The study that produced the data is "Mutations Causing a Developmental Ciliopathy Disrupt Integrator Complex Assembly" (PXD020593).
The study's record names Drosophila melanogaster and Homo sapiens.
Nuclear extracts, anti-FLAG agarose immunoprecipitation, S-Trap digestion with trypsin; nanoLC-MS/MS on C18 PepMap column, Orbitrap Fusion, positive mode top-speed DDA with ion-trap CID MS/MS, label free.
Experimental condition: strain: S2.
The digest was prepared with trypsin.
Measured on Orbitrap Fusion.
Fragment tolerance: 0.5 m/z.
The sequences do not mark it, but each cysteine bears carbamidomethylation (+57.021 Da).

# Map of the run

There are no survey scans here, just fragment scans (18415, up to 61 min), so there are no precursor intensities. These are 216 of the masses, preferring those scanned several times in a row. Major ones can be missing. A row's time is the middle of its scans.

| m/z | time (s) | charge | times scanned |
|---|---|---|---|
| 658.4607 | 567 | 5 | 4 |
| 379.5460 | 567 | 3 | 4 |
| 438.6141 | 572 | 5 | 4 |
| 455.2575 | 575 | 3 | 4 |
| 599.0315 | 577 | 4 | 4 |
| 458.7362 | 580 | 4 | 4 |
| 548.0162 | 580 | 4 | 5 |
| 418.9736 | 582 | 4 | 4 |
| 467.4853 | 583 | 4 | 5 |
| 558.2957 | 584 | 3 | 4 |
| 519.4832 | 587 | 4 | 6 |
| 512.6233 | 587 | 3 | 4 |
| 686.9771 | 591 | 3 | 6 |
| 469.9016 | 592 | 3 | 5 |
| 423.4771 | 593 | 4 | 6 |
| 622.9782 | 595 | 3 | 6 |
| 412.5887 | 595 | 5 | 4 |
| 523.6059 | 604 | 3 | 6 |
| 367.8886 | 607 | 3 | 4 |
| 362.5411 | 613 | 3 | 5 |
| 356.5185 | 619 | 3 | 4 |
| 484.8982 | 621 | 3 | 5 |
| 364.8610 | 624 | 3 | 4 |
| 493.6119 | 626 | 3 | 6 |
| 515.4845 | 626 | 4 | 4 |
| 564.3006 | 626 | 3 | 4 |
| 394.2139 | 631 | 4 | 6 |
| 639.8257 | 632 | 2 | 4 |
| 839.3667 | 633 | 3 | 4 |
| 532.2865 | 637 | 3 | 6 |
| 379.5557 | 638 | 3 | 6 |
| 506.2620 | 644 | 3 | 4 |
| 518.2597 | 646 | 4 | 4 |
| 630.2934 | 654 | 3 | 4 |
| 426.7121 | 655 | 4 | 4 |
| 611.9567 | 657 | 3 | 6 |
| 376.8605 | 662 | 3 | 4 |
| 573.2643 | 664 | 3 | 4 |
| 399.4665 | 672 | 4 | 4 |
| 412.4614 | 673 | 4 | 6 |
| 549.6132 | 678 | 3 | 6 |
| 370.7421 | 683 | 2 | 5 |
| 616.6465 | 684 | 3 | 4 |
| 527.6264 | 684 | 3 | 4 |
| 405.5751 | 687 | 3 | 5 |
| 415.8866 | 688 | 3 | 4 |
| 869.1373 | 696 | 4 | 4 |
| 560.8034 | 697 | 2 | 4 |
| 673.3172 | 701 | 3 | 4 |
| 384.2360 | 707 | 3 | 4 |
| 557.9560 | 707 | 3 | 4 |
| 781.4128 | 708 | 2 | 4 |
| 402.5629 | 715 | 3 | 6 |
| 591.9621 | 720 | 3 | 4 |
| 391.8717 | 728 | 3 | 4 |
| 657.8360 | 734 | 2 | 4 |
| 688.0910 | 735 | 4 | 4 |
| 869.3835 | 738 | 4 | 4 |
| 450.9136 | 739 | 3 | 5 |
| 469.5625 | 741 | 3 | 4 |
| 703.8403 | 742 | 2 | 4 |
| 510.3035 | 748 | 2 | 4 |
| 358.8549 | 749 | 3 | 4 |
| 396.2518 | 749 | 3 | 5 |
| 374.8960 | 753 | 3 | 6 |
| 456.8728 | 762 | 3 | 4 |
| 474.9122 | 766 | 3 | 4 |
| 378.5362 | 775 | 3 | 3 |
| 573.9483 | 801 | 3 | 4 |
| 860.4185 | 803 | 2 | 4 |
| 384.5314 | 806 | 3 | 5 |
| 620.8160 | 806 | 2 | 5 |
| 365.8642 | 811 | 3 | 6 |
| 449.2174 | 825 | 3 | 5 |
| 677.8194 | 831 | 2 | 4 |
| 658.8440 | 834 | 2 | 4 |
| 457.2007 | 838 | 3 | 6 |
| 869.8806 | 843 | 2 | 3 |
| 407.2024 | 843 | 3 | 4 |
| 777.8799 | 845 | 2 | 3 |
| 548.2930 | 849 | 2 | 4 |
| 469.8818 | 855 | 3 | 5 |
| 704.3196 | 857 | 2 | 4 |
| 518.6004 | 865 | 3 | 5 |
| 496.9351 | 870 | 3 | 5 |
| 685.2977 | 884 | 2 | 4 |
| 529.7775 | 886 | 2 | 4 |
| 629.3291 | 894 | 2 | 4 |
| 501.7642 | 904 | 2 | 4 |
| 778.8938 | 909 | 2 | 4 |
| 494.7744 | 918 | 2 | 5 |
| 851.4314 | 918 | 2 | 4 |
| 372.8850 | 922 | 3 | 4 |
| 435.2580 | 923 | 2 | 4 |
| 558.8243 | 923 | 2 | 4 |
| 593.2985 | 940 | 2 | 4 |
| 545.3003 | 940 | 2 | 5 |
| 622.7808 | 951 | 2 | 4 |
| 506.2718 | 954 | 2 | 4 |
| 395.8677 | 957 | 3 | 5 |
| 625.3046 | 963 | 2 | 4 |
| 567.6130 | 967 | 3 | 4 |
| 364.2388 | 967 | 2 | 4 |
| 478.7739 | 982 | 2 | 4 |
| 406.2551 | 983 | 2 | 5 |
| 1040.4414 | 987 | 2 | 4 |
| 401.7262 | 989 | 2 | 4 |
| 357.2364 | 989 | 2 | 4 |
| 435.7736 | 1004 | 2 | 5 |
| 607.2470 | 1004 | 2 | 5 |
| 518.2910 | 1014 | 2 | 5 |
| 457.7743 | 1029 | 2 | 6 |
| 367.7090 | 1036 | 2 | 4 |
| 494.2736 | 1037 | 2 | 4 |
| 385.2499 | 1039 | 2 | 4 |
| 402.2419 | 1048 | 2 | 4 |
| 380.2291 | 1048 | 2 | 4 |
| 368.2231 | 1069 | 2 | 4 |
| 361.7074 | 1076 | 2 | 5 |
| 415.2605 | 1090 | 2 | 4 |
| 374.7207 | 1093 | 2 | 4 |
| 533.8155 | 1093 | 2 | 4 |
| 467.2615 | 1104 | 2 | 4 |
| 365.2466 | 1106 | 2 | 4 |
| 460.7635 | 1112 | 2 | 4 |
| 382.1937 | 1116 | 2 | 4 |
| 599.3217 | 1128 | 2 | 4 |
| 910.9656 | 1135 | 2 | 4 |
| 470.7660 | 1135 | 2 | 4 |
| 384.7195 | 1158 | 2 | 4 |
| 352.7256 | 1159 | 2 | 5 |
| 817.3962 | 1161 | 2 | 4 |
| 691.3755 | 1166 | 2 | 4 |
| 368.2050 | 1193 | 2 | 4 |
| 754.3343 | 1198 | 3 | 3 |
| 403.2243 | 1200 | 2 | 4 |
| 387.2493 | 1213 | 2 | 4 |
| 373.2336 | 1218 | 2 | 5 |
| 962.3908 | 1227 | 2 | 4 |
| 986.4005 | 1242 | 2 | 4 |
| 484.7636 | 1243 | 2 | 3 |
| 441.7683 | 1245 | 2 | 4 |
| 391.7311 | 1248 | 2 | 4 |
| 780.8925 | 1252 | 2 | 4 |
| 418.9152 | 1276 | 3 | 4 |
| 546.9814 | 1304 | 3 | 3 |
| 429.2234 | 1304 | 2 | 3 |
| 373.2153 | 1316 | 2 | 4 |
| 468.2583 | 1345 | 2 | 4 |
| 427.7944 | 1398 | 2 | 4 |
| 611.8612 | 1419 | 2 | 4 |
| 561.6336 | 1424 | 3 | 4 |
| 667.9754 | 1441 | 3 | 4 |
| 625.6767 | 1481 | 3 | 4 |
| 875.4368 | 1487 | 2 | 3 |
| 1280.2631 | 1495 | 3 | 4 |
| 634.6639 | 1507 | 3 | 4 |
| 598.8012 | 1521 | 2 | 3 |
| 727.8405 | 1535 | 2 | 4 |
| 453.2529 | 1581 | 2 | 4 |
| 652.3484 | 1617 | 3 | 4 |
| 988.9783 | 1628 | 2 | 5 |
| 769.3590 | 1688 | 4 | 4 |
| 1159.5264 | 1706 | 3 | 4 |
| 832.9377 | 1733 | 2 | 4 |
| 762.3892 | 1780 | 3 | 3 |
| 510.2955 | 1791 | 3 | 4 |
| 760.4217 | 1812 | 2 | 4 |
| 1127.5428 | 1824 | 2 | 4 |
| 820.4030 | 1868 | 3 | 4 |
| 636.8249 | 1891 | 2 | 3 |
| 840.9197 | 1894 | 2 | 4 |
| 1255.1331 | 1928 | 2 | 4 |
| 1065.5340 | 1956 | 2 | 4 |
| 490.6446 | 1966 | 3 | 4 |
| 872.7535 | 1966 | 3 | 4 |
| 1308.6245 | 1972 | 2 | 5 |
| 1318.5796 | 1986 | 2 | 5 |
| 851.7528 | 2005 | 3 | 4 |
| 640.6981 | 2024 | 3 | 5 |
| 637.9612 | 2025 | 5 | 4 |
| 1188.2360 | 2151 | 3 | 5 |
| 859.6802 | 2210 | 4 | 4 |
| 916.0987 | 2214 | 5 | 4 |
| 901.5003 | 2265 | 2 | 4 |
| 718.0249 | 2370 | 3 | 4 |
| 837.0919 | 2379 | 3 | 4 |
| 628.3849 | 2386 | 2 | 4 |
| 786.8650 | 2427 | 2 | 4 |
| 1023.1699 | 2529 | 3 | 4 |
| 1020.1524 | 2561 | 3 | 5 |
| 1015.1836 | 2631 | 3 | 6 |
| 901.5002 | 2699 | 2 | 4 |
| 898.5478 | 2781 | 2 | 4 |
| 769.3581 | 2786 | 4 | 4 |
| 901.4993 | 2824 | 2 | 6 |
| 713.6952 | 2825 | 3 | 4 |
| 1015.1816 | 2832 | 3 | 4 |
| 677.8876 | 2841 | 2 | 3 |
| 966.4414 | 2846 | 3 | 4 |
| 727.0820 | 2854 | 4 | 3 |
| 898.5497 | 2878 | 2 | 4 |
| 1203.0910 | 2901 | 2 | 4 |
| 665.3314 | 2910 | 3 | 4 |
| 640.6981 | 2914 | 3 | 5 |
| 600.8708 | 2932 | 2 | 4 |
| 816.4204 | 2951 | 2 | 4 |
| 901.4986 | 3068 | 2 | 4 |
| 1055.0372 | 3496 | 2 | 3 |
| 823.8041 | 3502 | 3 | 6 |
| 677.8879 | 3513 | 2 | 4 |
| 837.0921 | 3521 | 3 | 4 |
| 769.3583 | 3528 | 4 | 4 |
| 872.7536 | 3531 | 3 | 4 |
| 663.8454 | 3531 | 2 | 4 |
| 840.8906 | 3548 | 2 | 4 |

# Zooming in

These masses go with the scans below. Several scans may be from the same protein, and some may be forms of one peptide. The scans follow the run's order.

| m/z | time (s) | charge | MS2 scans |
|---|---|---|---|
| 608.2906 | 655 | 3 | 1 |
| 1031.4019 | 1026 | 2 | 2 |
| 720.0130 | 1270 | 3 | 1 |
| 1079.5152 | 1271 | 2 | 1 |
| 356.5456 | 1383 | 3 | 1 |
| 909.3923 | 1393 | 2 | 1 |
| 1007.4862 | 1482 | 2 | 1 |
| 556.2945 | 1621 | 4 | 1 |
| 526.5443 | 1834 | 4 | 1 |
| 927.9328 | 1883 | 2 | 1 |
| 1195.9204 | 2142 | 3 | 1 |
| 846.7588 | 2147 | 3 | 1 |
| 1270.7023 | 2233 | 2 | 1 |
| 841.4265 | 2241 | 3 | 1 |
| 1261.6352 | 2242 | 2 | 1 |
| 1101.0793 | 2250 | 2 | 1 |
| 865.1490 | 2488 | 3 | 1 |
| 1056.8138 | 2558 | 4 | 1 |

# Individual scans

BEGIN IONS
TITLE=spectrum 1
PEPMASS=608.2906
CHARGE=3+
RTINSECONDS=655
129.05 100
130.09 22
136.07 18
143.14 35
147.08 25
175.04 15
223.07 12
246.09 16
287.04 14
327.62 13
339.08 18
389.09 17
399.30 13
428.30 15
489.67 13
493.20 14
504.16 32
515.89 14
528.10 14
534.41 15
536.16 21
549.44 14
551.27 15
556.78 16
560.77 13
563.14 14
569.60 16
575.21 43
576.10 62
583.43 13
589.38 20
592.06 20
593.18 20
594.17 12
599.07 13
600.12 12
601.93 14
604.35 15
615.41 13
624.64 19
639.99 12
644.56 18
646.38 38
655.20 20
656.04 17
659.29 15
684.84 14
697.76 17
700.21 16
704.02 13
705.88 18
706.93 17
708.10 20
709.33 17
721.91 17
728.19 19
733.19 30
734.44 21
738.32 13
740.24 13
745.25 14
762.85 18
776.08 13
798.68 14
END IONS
Proposed peptide: AVKEFEANGGSSAAN(deam)GGGAK [98%]
Marked peaks: y(1)-18 = 129.05 | a(2) = 143.14 | y(1) = 147.08 | y(5) = 389.09 | y(6) = 504.16 | y(7) or b(5) = 575.21 | b(12)^2+ = 589.38 | y(15)^2+ or b(13)^2+ = 624.64 | y(8) = 646.38 | y(9) = 733.19 | y(17)^2+ = 762.85

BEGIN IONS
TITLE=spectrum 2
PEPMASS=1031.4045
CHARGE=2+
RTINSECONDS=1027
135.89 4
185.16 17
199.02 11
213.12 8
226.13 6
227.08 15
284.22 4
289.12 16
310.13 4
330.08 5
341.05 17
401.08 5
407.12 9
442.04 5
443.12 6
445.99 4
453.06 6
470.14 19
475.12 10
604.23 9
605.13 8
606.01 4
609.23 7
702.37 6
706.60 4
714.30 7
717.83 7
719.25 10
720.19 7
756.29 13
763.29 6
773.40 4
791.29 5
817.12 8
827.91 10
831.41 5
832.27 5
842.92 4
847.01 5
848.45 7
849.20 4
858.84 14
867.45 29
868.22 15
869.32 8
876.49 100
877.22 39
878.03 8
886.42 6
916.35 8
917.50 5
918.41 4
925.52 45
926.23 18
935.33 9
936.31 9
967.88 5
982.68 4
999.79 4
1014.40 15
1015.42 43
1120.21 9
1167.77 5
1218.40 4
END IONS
Proposed peptide: none found

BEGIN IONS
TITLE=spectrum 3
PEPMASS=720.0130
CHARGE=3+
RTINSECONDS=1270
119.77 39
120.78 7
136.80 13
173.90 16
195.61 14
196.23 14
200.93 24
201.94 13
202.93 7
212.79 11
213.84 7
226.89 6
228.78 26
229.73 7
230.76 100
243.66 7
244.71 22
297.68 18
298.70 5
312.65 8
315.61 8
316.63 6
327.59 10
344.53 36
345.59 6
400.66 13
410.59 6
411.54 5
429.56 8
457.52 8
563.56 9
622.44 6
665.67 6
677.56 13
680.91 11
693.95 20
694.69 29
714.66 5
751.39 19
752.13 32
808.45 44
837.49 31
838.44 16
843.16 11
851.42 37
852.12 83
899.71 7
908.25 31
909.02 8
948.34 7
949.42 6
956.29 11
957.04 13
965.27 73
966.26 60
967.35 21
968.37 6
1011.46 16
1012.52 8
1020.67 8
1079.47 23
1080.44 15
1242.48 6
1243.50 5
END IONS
Proposed peptide: TQNLSIDGSYLECNYRPK [99%]
Marked peaks: y(3)^2+ = 200.93 | y(4) = 563.56 | y(10)^2+ = 665.67 | y(5) = 677.56 | y(11)^2+ = 693.95 | y(12)^2+ = 751.39 | y(6) = 837.49 | y(6) isotope = 838.44 | y(14)^2+ = 851.42 | y(15)^2+ = 908.25 | y(7)-18 = 948.34 | y(16)^2+ = 965.27 | y(8) or b(10) = 1079.47 | y(9) = 1242.48 | y(9) isotope = 1243.50

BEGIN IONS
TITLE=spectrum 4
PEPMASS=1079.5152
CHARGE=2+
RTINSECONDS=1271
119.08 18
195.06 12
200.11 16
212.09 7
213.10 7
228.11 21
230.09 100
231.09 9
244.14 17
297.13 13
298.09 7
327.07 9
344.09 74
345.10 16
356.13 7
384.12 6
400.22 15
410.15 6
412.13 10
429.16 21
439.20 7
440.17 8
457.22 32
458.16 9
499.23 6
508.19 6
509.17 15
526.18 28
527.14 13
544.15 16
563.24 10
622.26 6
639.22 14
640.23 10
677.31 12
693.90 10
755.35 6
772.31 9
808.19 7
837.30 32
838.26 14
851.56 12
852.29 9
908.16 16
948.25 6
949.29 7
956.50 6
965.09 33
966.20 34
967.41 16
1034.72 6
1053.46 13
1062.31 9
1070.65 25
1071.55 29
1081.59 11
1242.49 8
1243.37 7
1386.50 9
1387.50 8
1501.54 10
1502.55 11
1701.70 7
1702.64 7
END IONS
Same neutral mass as scan 3, in a different charge state and at about the same time. The peaks in common include that scan's y(4), y(5), y(6), y(9), y(11)^2+, y(14)^2+, y(15)^2+ and y(16)^2+.
Proposed peptide: TQNLSIDGSYLECNYRPK [99%]
Marked peaks: b(2)-18 = 212.09 | b(2)-17 = 213.10 | b(2) = 230.09 | y(2) = 244.14 | b(3)-17 = 327.07 | b(3) = 344.09 | y(3) = 400.22 | a(4) = 429.16 | b(4)-18 = 439.20 | b(4)-17 = 440.17 | b(4) = 457.22 | b(4) isotope = 458.16 | b(5)-18 = 526.18 | b(5) = 544.15 | y(4) = 563.24 | y(9)^2+ = 622.26 | b(6)-18 = 639.22 | y(5) = 677.31 | y(11)^2+ = 693.90 | b(7)-17 = 755.35 | b(7) = 772.31 | y(6) = 837.30 | y(6) isotope = 838.26 | y(14)^2+ = 851.56 | y(15)^2+ = 908.16 | y(7)-18 = 948.25 | y(7)-17 = 949.29 | y(16)^2+ = 965.09 | y(7) = 966.20 | precursor-18^2+ = 1070.65 | y(9) = 1242.49 | y(9) isotope = 1243.37 | y(11) = 1386.50 | y(11) isotope = 1387.50 | y(12) = 1501.54 | y(12) isotope = 1502.55 | y(14) = 1701.70 | y(14) isotope = 1702.64

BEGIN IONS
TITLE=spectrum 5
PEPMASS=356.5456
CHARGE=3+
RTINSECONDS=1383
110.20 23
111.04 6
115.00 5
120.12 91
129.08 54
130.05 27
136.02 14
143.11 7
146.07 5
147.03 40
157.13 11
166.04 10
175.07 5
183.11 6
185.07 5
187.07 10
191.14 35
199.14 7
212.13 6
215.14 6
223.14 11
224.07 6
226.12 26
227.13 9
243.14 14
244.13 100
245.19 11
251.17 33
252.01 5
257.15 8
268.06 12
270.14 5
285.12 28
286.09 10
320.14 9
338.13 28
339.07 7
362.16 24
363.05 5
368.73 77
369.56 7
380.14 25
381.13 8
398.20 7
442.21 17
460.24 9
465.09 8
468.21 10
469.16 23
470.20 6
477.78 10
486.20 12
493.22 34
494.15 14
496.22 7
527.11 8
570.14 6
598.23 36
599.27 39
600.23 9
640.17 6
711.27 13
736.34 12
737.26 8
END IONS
Proposed peptide: IAFHLELPK [99%]
Marked peaks: F immonium = 120.12 | y(1)-18 = 129.08 | y(1) = 147.03 | a(2) = 157.13 | b(2) = 185.07 | y(2)-18 or b(4)-18^2+ = 226.12 | y(2) = 244.13 | y(6)^2+ = 368.73 | y(7)^2+ = 442.21 | y(4)-18 = 468.21 | b(4) = 469.16 | b(4) isotope = 470.20 | y(8)^2+ = 477.78 | y(4) = 486.20 | y(5) = 599.27 | y(5) isotope = 600.23 | b(6) = 711.27 | y(6) = 736.34

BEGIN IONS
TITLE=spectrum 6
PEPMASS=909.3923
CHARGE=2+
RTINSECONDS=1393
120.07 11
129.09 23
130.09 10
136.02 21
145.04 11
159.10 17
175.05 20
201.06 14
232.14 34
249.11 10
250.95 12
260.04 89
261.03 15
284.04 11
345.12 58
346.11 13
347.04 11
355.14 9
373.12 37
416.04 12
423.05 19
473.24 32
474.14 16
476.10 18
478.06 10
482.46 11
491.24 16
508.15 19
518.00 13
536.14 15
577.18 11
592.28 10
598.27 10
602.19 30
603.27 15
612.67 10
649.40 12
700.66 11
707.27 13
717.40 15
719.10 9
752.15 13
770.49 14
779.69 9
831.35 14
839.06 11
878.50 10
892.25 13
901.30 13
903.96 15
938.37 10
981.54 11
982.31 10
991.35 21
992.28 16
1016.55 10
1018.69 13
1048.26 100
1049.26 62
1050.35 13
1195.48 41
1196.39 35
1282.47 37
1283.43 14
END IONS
Proposed peptide: SGDIYSFGCNDEGALGR [99%]
Marked peaks: F immonium = 120.07 | Y immonium = 136.02 | b(2) = 145.04 | y(1) = 175.05 | y(2) = 232.14 | b(3) = 260.04 | y(3) = 345.12 | b(4)-18 = 355.14 | b(4) = 373.12 | y(8)^2+ or y(4) = 416.04 | y(5) = 473.24 | a(5) = 508.15 | b(5) = 536.14 | y(11)^2+ = 598.27 | y(6) = 602.19 | y(6) isotope = 603.27 | y(7) = 717.40 | y(8) = 831.35 | y(9) = 991.35 | y(9) isotope = 992.28 | y(10) = 1048.26 | y(10) isotope = 1049.26 | y(11) = 1195.48 | y(11) isotope = 1196.39 | y(12) = 1282.47 | y(12) isotope = 1283.43

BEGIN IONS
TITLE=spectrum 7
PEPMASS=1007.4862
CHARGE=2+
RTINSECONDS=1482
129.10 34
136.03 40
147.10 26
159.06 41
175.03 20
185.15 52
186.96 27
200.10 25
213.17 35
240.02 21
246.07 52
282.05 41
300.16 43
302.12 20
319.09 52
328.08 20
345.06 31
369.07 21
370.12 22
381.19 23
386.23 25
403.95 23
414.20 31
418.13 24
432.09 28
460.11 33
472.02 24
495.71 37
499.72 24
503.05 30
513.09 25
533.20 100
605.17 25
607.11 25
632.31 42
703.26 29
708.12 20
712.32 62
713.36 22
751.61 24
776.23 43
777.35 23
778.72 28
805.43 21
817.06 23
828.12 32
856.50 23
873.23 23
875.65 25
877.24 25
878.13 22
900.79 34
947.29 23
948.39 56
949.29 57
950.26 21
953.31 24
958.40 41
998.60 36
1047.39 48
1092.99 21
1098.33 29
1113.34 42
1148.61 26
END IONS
Proposed peptide: IVSVGCGEVCSYAVTIDGK [99%]
Marked peaks: y(1)-18 = 129.10 | Y immonium = 136.03 | y(1) = 147.10 | a(2) = 185.15 | y(2)-17 = 186.96 | b(2) = 213.17 | b(3)-18 = 282.05 | b(3) = 300.16 | y(3)-17 = 302.12 | y(3) = 319.09 | b(4)-18 = 381.19 | y(4) = 432.09 | y(5) = 533.20 | y(6) = 632.31 | y(7) = 703.26 | y(9) = 953.31 | precursor-18^2+ = 998.60 | y(10) = 1113.34

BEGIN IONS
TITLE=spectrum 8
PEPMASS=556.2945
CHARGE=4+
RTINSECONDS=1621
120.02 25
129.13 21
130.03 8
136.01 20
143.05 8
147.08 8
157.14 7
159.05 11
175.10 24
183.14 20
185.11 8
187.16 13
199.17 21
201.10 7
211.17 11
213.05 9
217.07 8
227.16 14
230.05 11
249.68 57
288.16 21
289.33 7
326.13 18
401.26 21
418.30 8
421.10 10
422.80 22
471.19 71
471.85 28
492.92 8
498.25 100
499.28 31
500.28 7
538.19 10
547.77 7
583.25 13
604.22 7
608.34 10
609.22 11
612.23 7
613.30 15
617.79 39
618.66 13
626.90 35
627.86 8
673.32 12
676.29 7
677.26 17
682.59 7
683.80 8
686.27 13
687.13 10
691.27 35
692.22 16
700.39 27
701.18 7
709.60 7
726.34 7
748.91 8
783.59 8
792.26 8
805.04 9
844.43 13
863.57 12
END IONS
Proposed peptide: LLEHN(deam)GVTYHSFPLDPIIR [95%]
Marked peaks: F immonium = 120.02 | Y immonium = 136.01 | y(1)-18 = 157.14 | y(1) = 175.10 | a(2) = 199.17 | y(3)^2+ = 201.10 | b(2) = 227.16 | y(4)^2+ = 249.68 | y(2) = 288.16 | y(3) = 401.26 | y(4) = 498.25 | y(4) isotope = 499.28 | b(10)^2+ = 583.25 | b(5) = 608.34 | y(5) = 613.30 | b(11)-18^2+ = 617.79 | b(11)^2+ = 626.90 | b(12)-18^2+ = 691.27 | b(12)^2+ = 700.39 | y(6) = 726.34 | b(13)^2+ = 748.91

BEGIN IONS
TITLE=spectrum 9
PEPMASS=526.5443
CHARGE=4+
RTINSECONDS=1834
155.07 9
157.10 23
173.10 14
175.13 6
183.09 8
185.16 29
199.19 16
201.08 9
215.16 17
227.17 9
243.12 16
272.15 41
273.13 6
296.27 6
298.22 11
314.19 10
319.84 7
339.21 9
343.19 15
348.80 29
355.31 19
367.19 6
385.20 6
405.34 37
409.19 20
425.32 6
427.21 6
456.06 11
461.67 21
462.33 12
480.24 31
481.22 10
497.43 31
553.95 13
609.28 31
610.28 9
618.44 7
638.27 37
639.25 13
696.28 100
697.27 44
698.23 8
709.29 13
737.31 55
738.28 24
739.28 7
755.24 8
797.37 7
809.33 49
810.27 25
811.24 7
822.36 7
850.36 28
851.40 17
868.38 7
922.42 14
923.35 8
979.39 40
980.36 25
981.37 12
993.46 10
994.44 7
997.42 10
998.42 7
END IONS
Proposed peptide: EAAIRDVLELALLSEAHPR [99%]
Marked peaks: y(1)-18 = 157.10 | a(2) = 173.10 | y(1) = 175.13 | b(2)-18 = 183.09 | b(2) = 201.08 | y(2) = 272.15 | y(6)^2+ = 348.80 | b(4)-18 = 367.19 | b(4) = 385.20 | y(7)^2+ = 405.34 | y(3) = 409.19 | y(4) = 480.24 | y(4) isotope = 481.22 | y(9)^2+ = 497.43 | y(10)^2+ = 553.95 | y(5) = 609.28 | y(5) isotope = 610.28 | y(11)^2+ = 618.44 | b(6)-18 = 638.27 | y(6) = 696.28 | y(6) isotope = 697.27 | b(7)-18 = 737.31 | b(7)-18 isotope = 738.28 | b(7) = 755.24 | y(7) = 809.33 | y(7) isotope = 810.27 | b(8)-18 = 850.36 | b(8) = 868.38 | y(8) = 922.42 | y(8) isotope = 923.35 | y(9) = 993.46 | y(9) isotope = 994.44 | b(9) = 997.42 | b(9) isotope = 998.42

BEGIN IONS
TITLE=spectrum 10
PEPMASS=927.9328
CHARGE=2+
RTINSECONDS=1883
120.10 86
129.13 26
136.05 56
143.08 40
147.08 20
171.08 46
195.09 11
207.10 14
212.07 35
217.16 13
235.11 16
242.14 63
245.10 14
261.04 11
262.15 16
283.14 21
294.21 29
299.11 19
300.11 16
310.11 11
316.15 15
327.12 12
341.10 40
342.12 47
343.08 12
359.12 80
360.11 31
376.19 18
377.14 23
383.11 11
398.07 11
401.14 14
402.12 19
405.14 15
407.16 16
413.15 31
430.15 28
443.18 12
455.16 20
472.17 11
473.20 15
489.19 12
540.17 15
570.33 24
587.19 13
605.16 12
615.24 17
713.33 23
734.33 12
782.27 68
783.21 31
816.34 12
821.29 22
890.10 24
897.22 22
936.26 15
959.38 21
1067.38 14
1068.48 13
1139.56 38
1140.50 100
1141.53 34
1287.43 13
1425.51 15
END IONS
Proposed peptide: GIAYYFNEDPDYIFK [99%]
Marked peaks: F immonium = 120.10 | y(1)-18 = 129.13 | Y immonium = 136.05 | a(2) = 143.08 | y(1) = 147.08 | b(2) = 171.08 | b(3) = 242.14 | y(2) = 294.21 | a(4) = 377.14 | b(4) = 405.14 | y(3) = 407.16 | a(5) = 540.17 | y(4) = 570.33 | y(6) = 782.27 | y(6) isotope = 783.21 | y(9) = 1140.50 | y(9) isotope = 1141.53 | y(10) = 1287.43

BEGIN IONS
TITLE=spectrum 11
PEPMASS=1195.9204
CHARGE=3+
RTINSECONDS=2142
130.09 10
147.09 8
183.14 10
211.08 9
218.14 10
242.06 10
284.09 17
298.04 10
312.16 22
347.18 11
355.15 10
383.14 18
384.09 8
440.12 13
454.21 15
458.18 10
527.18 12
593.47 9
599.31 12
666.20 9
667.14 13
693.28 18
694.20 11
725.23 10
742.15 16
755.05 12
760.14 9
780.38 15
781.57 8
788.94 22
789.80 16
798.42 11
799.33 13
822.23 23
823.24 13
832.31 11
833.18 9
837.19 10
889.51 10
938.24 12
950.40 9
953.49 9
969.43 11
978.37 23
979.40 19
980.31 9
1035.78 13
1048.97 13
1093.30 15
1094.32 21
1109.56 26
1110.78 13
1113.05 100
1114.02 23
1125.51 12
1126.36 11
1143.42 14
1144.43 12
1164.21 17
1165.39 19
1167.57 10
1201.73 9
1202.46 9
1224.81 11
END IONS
Proposed peptide: ESLQSTNPTNAPWVALVNSPITTADGVESQMEAK [90%]
Marked peaks: y(1) = 147.09 | y(2) = 218.14 | y(3) or y(6)^2+ = 347.18 | b(4)-18 = 440.12 | b(4) = 458.18 | b(5)-18 = 527.18 | y(6) = 693.28 | y(6) isotope = 694.20 | y(15)^2+ = 788.94 | y(7) = 822.23 | y(7) isotope = 823.24 | y(16)^2+ = 832.31 | y(17)^2+ = 889.51 | y(9) = 978.37 | y(10) = 1093.30 | b(11) = 1143.42 | b(11) isotope = 1144.43 | b(23)-18^2+ = 1202.46

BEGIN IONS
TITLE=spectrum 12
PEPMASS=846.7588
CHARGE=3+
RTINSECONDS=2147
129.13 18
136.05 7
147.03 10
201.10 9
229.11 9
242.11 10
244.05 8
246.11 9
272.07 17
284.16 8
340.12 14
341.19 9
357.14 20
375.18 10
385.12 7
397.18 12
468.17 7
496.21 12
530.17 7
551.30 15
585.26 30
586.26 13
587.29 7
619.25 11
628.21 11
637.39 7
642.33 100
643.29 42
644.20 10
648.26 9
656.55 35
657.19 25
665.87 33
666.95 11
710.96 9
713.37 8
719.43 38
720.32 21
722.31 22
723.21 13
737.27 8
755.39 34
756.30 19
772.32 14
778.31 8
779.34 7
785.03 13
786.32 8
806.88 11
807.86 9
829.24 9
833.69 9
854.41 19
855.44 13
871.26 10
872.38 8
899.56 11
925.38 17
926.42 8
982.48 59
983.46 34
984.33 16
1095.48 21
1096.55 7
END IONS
Proposed peptide: CDGSVM(ox)YSQGATGLIGAVLGPIEVK [99%]
Marked peaks: Y immonium = 136.05 | y(1) = 147.03 | y(2) = 246.11 | y(3)-18 = 357.14 | y(3) = 375.18 | y(5) = 585.26 | y(5) isotope = 586.26 | b(12)-18^2+ = 628.21 | b(12)^2+ = 637.39 | y(6) = 642.33 | y(6) isotope = 643.29 | b(13)-18^2+ = 656.55 | b(13)^2+ = 665.87 | b(14)-18^2+ = 713.37 | y(15)^2+ = 719.43 | b(14)^2+ = 722.31 | y(7) = 755.39 | y(7) isotope = 756.30 | b(7) = 829.24 | y(8) = 854.41 | y(9) = 925.38 | y(9) isotope = 926.42 | y(10) = 982.48 | y(10) isotope = 983.46 | y(11) = 1095.48 | y(11) isotope = 1096.55

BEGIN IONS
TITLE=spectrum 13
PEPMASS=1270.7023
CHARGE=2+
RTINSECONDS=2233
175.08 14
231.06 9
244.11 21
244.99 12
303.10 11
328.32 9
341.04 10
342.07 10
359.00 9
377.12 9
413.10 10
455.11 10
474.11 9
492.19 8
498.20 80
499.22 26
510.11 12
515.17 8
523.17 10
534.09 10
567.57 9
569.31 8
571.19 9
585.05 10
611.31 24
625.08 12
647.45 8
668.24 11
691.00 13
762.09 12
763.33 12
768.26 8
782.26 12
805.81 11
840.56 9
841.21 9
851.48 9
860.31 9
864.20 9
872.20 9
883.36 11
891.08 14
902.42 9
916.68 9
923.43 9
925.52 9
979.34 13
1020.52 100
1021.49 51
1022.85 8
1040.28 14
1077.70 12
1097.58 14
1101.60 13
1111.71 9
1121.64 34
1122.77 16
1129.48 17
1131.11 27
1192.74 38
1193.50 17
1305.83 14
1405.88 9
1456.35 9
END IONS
Proposed peptide: SAPTSTFLDSEVLATPGGVVIPIIR [90%]
Marked peaks: y(1) = 175.08 | y(4) = 498.20 | y(4) isotope = 499.22 | y(5) = 611.31 | b(9)-18 = 902.42 | y(9) = 923.43 | a(10) = 979.34 | y(10) = 1020.52 | y(10) isotope = 1021.49 | y(11) = 1121.64 | y(11) isotope = 1122.77 | y(12) = 1192.74 | y(13) = 1305.83

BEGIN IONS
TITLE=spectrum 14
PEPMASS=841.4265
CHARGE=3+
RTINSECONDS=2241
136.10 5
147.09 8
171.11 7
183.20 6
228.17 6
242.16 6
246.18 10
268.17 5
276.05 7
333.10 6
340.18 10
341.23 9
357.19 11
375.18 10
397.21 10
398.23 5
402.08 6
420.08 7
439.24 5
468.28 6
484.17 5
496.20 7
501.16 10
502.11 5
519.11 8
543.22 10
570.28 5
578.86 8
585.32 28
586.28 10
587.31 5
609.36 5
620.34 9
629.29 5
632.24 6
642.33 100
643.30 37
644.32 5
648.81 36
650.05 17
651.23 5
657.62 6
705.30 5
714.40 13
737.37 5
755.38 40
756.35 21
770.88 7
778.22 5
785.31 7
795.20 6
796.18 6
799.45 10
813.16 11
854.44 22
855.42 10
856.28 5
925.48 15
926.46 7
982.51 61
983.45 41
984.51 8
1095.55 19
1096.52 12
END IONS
Relative to scan 12, this peptide measures about 16.00 Da lighter. Shared peaks include that scan's y(3), y(5), y(6), y(7), y(8), y(9), y(10) and y(11). Moved by the same mass, divided by the ion's charge: scan 12's b(7) to 813.16, b(12)^2+ to 629.29, b(13)^2+ to 657.62, b(14)^2+ to 714.40.
Proposed peptide: CDGSVMYSQGATGLIGAVLGPIEVK [99%]
Marked peaks: Y immonium = 136.10 | y(1) = 147.09 | y(2)-18 = 228.17 | y(2) = 246.18 | b(2) = 276.05 | b(3) = 333.10 | y(3)-18 = 357.19 | y(3) = 375.18 | b(4)-18 = 402.08 | b(4) = 420.08 | b(5)-18 = 501.16 | b(5) = 519.11 | b(10)^2+ = 543.22 | b(11)^2+ = 578.86 | y(5) = 585.32 | y(5) isotope = 586.28 | b(12)-18^2+ = 620.34 | b(12)^2+ = 629.29 | y(6) = 642.33 | y(6) isotope = 643.30 | b(13)-18^2+ = 648.81 | b(13)^2+ = 657.62 | b(14)-18^2+ = 705.30 | b(14)^2+ = 714.40 | y(7)-18 = 737.37 | y(7) = 755.38 | y(7) isotope = 756.35 | b(15)^2+ = 770.88 | b(7)-18 = 795.20 | b(16)^2+ = 799.45 | b(7) = 813.16 | y(8) = 854.44 | y(9) = 925.48 | y(9) isotope = 926.46 | y(10) = 982.51 | y(10) isotope = 983.45 | y(11) = 1095.55 | y(11) isotope = 1096.52

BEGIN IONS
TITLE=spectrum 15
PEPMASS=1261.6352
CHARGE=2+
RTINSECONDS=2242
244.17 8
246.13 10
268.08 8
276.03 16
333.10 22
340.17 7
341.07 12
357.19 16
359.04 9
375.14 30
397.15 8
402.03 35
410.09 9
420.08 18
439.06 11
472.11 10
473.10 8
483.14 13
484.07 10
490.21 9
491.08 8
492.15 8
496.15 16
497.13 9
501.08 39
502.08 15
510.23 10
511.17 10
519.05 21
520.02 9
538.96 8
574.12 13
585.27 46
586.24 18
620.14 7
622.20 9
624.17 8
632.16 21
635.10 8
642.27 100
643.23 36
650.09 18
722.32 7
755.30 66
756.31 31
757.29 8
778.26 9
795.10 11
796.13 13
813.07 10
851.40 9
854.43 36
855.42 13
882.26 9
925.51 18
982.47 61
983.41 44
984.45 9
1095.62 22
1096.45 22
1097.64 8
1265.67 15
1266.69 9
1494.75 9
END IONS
Same neutral mass as scan 14, at another charge and at about the same time. Shared peaks include that scan's y(3), y(5), y(6), y(7), y(8), y(9), y(10) and y(11).
Proposed peptide: CDGSVMYSQGATGLIGAVLGPIEVK [99%]
Marked peaks: y(2) = 246.13 | b(2) = 276.03 | b(3) = 333.10 | y(3)-18 = 357.19 | y(3) = 375.14 | b(4)-18 = 402.03 | b(4) = 420.08 | b(5)-18 = 501.08 | b(5)-18 isotope = 502.08 | b(5) = 519.05 | b(5) isotope = 520.02 | y(5) = 585.27 | y(5) isotope = 586.24 | a(6) = 622.20 | b(6)-18 = 632.16 | y(6) = 642.27 | y(6) isotope = 643.23 | b(6) = 650.09 | y(7) = 755.30 | y(7) isotope = 756.31 | b(7)-18 = 795.10 | b(7)-17 = 796.13 | b(7) = 813.07 | y(8) = 854.43 | b(8)-18 = 882.26 | y(9) = 925.51 | y(10) = 982.47 | y(10) isotope = 983.41 | y(11) = 1095.62 | y(13) = 1265.67 | y(13) isotope = 1266.69 | y(16) = 1494.75

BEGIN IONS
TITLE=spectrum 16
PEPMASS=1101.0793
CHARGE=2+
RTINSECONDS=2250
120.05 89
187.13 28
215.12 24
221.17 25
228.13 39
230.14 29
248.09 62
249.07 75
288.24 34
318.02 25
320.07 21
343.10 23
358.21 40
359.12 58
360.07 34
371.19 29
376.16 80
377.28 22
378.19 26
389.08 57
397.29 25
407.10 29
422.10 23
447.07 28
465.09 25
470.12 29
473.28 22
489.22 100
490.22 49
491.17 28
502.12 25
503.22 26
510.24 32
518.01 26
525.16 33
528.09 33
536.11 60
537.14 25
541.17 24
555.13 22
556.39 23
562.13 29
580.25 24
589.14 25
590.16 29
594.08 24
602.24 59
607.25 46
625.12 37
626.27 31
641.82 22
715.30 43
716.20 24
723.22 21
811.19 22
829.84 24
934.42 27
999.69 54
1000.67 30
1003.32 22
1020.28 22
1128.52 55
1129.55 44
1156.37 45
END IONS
Proposed peptide: ASFTFAFDSVEGNLLLIQTK [90%]
Marked peaks: F immonium = 120.05 | y(2)-18 = 230.14 | y(2) = 248.09 | y(3) = 376.16 | y(3) isotope = 377.28 | b(4)-18 = 389.08 | b(4) = 407.10 | y(4) = 489.22 | b(5)-18 = 536.11 | b(5)-18 isotope = 537.14 | y(5) = 602.24 | b(6)-18 = 607.25 | b(6) = 625.12 | y(6) or y(13)^2+ = 715.30 | y(9) = 999.69 | y(9) isotope = 1000.67 | y(10) = 1128.52 | y(10) isotope = 1129.55

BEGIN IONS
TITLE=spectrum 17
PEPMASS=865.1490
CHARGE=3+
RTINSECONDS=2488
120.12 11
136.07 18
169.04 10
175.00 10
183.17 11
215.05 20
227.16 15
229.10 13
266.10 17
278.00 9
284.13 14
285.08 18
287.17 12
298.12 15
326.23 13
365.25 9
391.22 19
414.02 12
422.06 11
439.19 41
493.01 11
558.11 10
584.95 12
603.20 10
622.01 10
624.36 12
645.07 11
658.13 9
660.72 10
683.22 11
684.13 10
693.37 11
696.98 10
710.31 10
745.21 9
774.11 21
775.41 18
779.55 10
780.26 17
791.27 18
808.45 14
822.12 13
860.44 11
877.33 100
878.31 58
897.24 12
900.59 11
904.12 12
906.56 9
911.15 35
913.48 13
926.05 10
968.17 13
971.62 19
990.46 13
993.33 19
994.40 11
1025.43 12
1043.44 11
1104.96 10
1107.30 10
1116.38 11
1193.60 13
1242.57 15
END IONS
Proposed peptide: ILLMLLAESEEYVVLPPPSPLNR [90%]
Marked peaks: Y immonium = 136.07 | y(1) = 175.00 | b(2) = 227.16 | y(8)^2+ = 439.19 | b(11)^2+ = 622.01 | y(6) = 683.22 | y(7) = 780.26 | y(8)-17 = 860.44 | y(8) = 877.33 | y(8) isotope = 878.31 | y(16)^2+ = 913.48 | y(9) = 990.46 | b(11) = 1242.57

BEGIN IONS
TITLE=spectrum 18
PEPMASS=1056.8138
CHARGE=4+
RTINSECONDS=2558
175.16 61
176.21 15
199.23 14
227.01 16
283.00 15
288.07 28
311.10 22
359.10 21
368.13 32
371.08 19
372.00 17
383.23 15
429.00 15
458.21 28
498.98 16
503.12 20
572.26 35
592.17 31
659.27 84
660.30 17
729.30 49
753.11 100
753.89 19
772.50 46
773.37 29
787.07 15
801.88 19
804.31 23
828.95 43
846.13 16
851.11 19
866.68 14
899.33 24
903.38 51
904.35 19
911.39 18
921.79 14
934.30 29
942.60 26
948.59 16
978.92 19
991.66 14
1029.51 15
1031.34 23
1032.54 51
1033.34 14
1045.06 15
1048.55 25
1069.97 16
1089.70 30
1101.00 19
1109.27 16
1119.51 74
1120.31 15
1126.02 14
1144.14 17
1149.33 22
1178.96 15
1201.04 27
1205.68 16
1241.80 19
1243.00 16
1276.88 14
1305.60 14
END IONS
Proposed peptide: LLPTIAAALQRPADDHLAAEDLDAVQLELEQMLSNVALR [90%]
Marked peaks: y(1) = 175.16 | b(2) = 227.01 | y(2) = 288.07 | y(3) = 359.10 | y(4) = 458.21 | y(5) = 572.26 | y(6) = 659.27 | y(6) isotope = 660.30 | y(7) = 772.50 | y(7) isotope = 773.37 | y(8) = 903.38 | y(8) isotope = 904.35 | y(9) = 1031.34 | y(19)-18^2+ = 1069.97 | y(21)^2+ = 1178.96 | b(24)^2+ = 1241.80

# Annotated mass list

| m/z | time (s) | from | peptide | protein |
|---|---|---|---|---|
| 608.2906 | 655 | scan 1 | AVKEFEANGGSSAAN(deam)GGGAK | HmgD |
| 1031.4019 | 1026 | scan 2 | no label | - |
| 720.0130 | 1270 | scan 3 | TQNLSIDGSYLECNYRPK | Rrp46 |
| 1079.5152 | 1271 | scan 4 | TQNLSIDGSYLECNYRPK | Rrp46 |
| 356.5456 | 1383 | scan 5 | IAFHLELPK | Rcc1 |
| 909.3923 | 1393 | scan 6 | SGDIYSFGCNDEGALGR | Rcc1 |
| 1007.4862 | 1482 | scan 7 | IVSVGCGEVCSYAVTIDGK | Rcc1 |
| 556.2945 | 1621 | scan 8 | LLEHN(deam)GVTYHSFPLDPIIR | MBD-R2 |
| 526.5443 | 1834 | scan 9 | EAAIRDVLELALLSEAHPR | Rrp46 |
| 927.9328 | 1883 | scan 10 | GIAYYFNEDPDYIFK | anon-21Cb |
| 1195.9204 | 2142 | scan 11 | ESLQSTNPTNAPWVALVNSPITTADGVESQMEAK | anon-21Cb |
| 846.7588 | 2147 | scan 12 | CDGSVM(ox)YSQGATGLIGAVLGPIEVK | Rrp46 |
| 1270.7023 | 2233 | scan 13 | SAPTSTFLDSEVLATPGGVVIPIIR | LD25551p (B3DN52) |
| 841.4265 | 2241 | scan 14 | CDGSVMYSQGATGLIGAVLGPIEVK | Rrp46 |
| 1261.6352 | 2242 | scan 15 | CDGSVMYSQGATGLIGAVLGPIEVK | Rrp46 |
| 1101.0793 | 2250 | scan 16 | ASFTFAFDSVEGNLLLIQTK | Rrp46 |
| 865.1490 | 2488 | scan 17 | ILLMLLAESEEYVVLPPPSPLNR | anon-21Cb |
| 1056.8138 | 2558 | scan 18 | LLPTIAAALQRPADDHLAAEDLDAVQLELEQMLSNVALR | LD25551p (B3DN52) |

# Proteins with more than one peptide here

- Scans 3, 4, 9, 12, 14, 15 and 16: 4 peptides of GM01970p (Rrp46, Q95TW1). These scans cover residues 27-69, 81-99 and 165-184 of its 233 residues.
- Scans 5, 6 and 7: 3 peptides of Regulator of chromosome condensation (Rcc1, P25171). These scans cover residues 28-36, 92-108 and 347-365 of its 547 residues.
- Scans 10, 11 and 17: 3 peptides of IP13529p (anon-21Cb, Q9VPM7). These scans cover residues 150-172, 469-483 and 493-526 of its 610 residues.
- Scans 13 and 18: 2 peptides of LD25551p (CG7098-RA, B3DN52). These scans cover residues 85-109 and 116-154 of its 597 residues.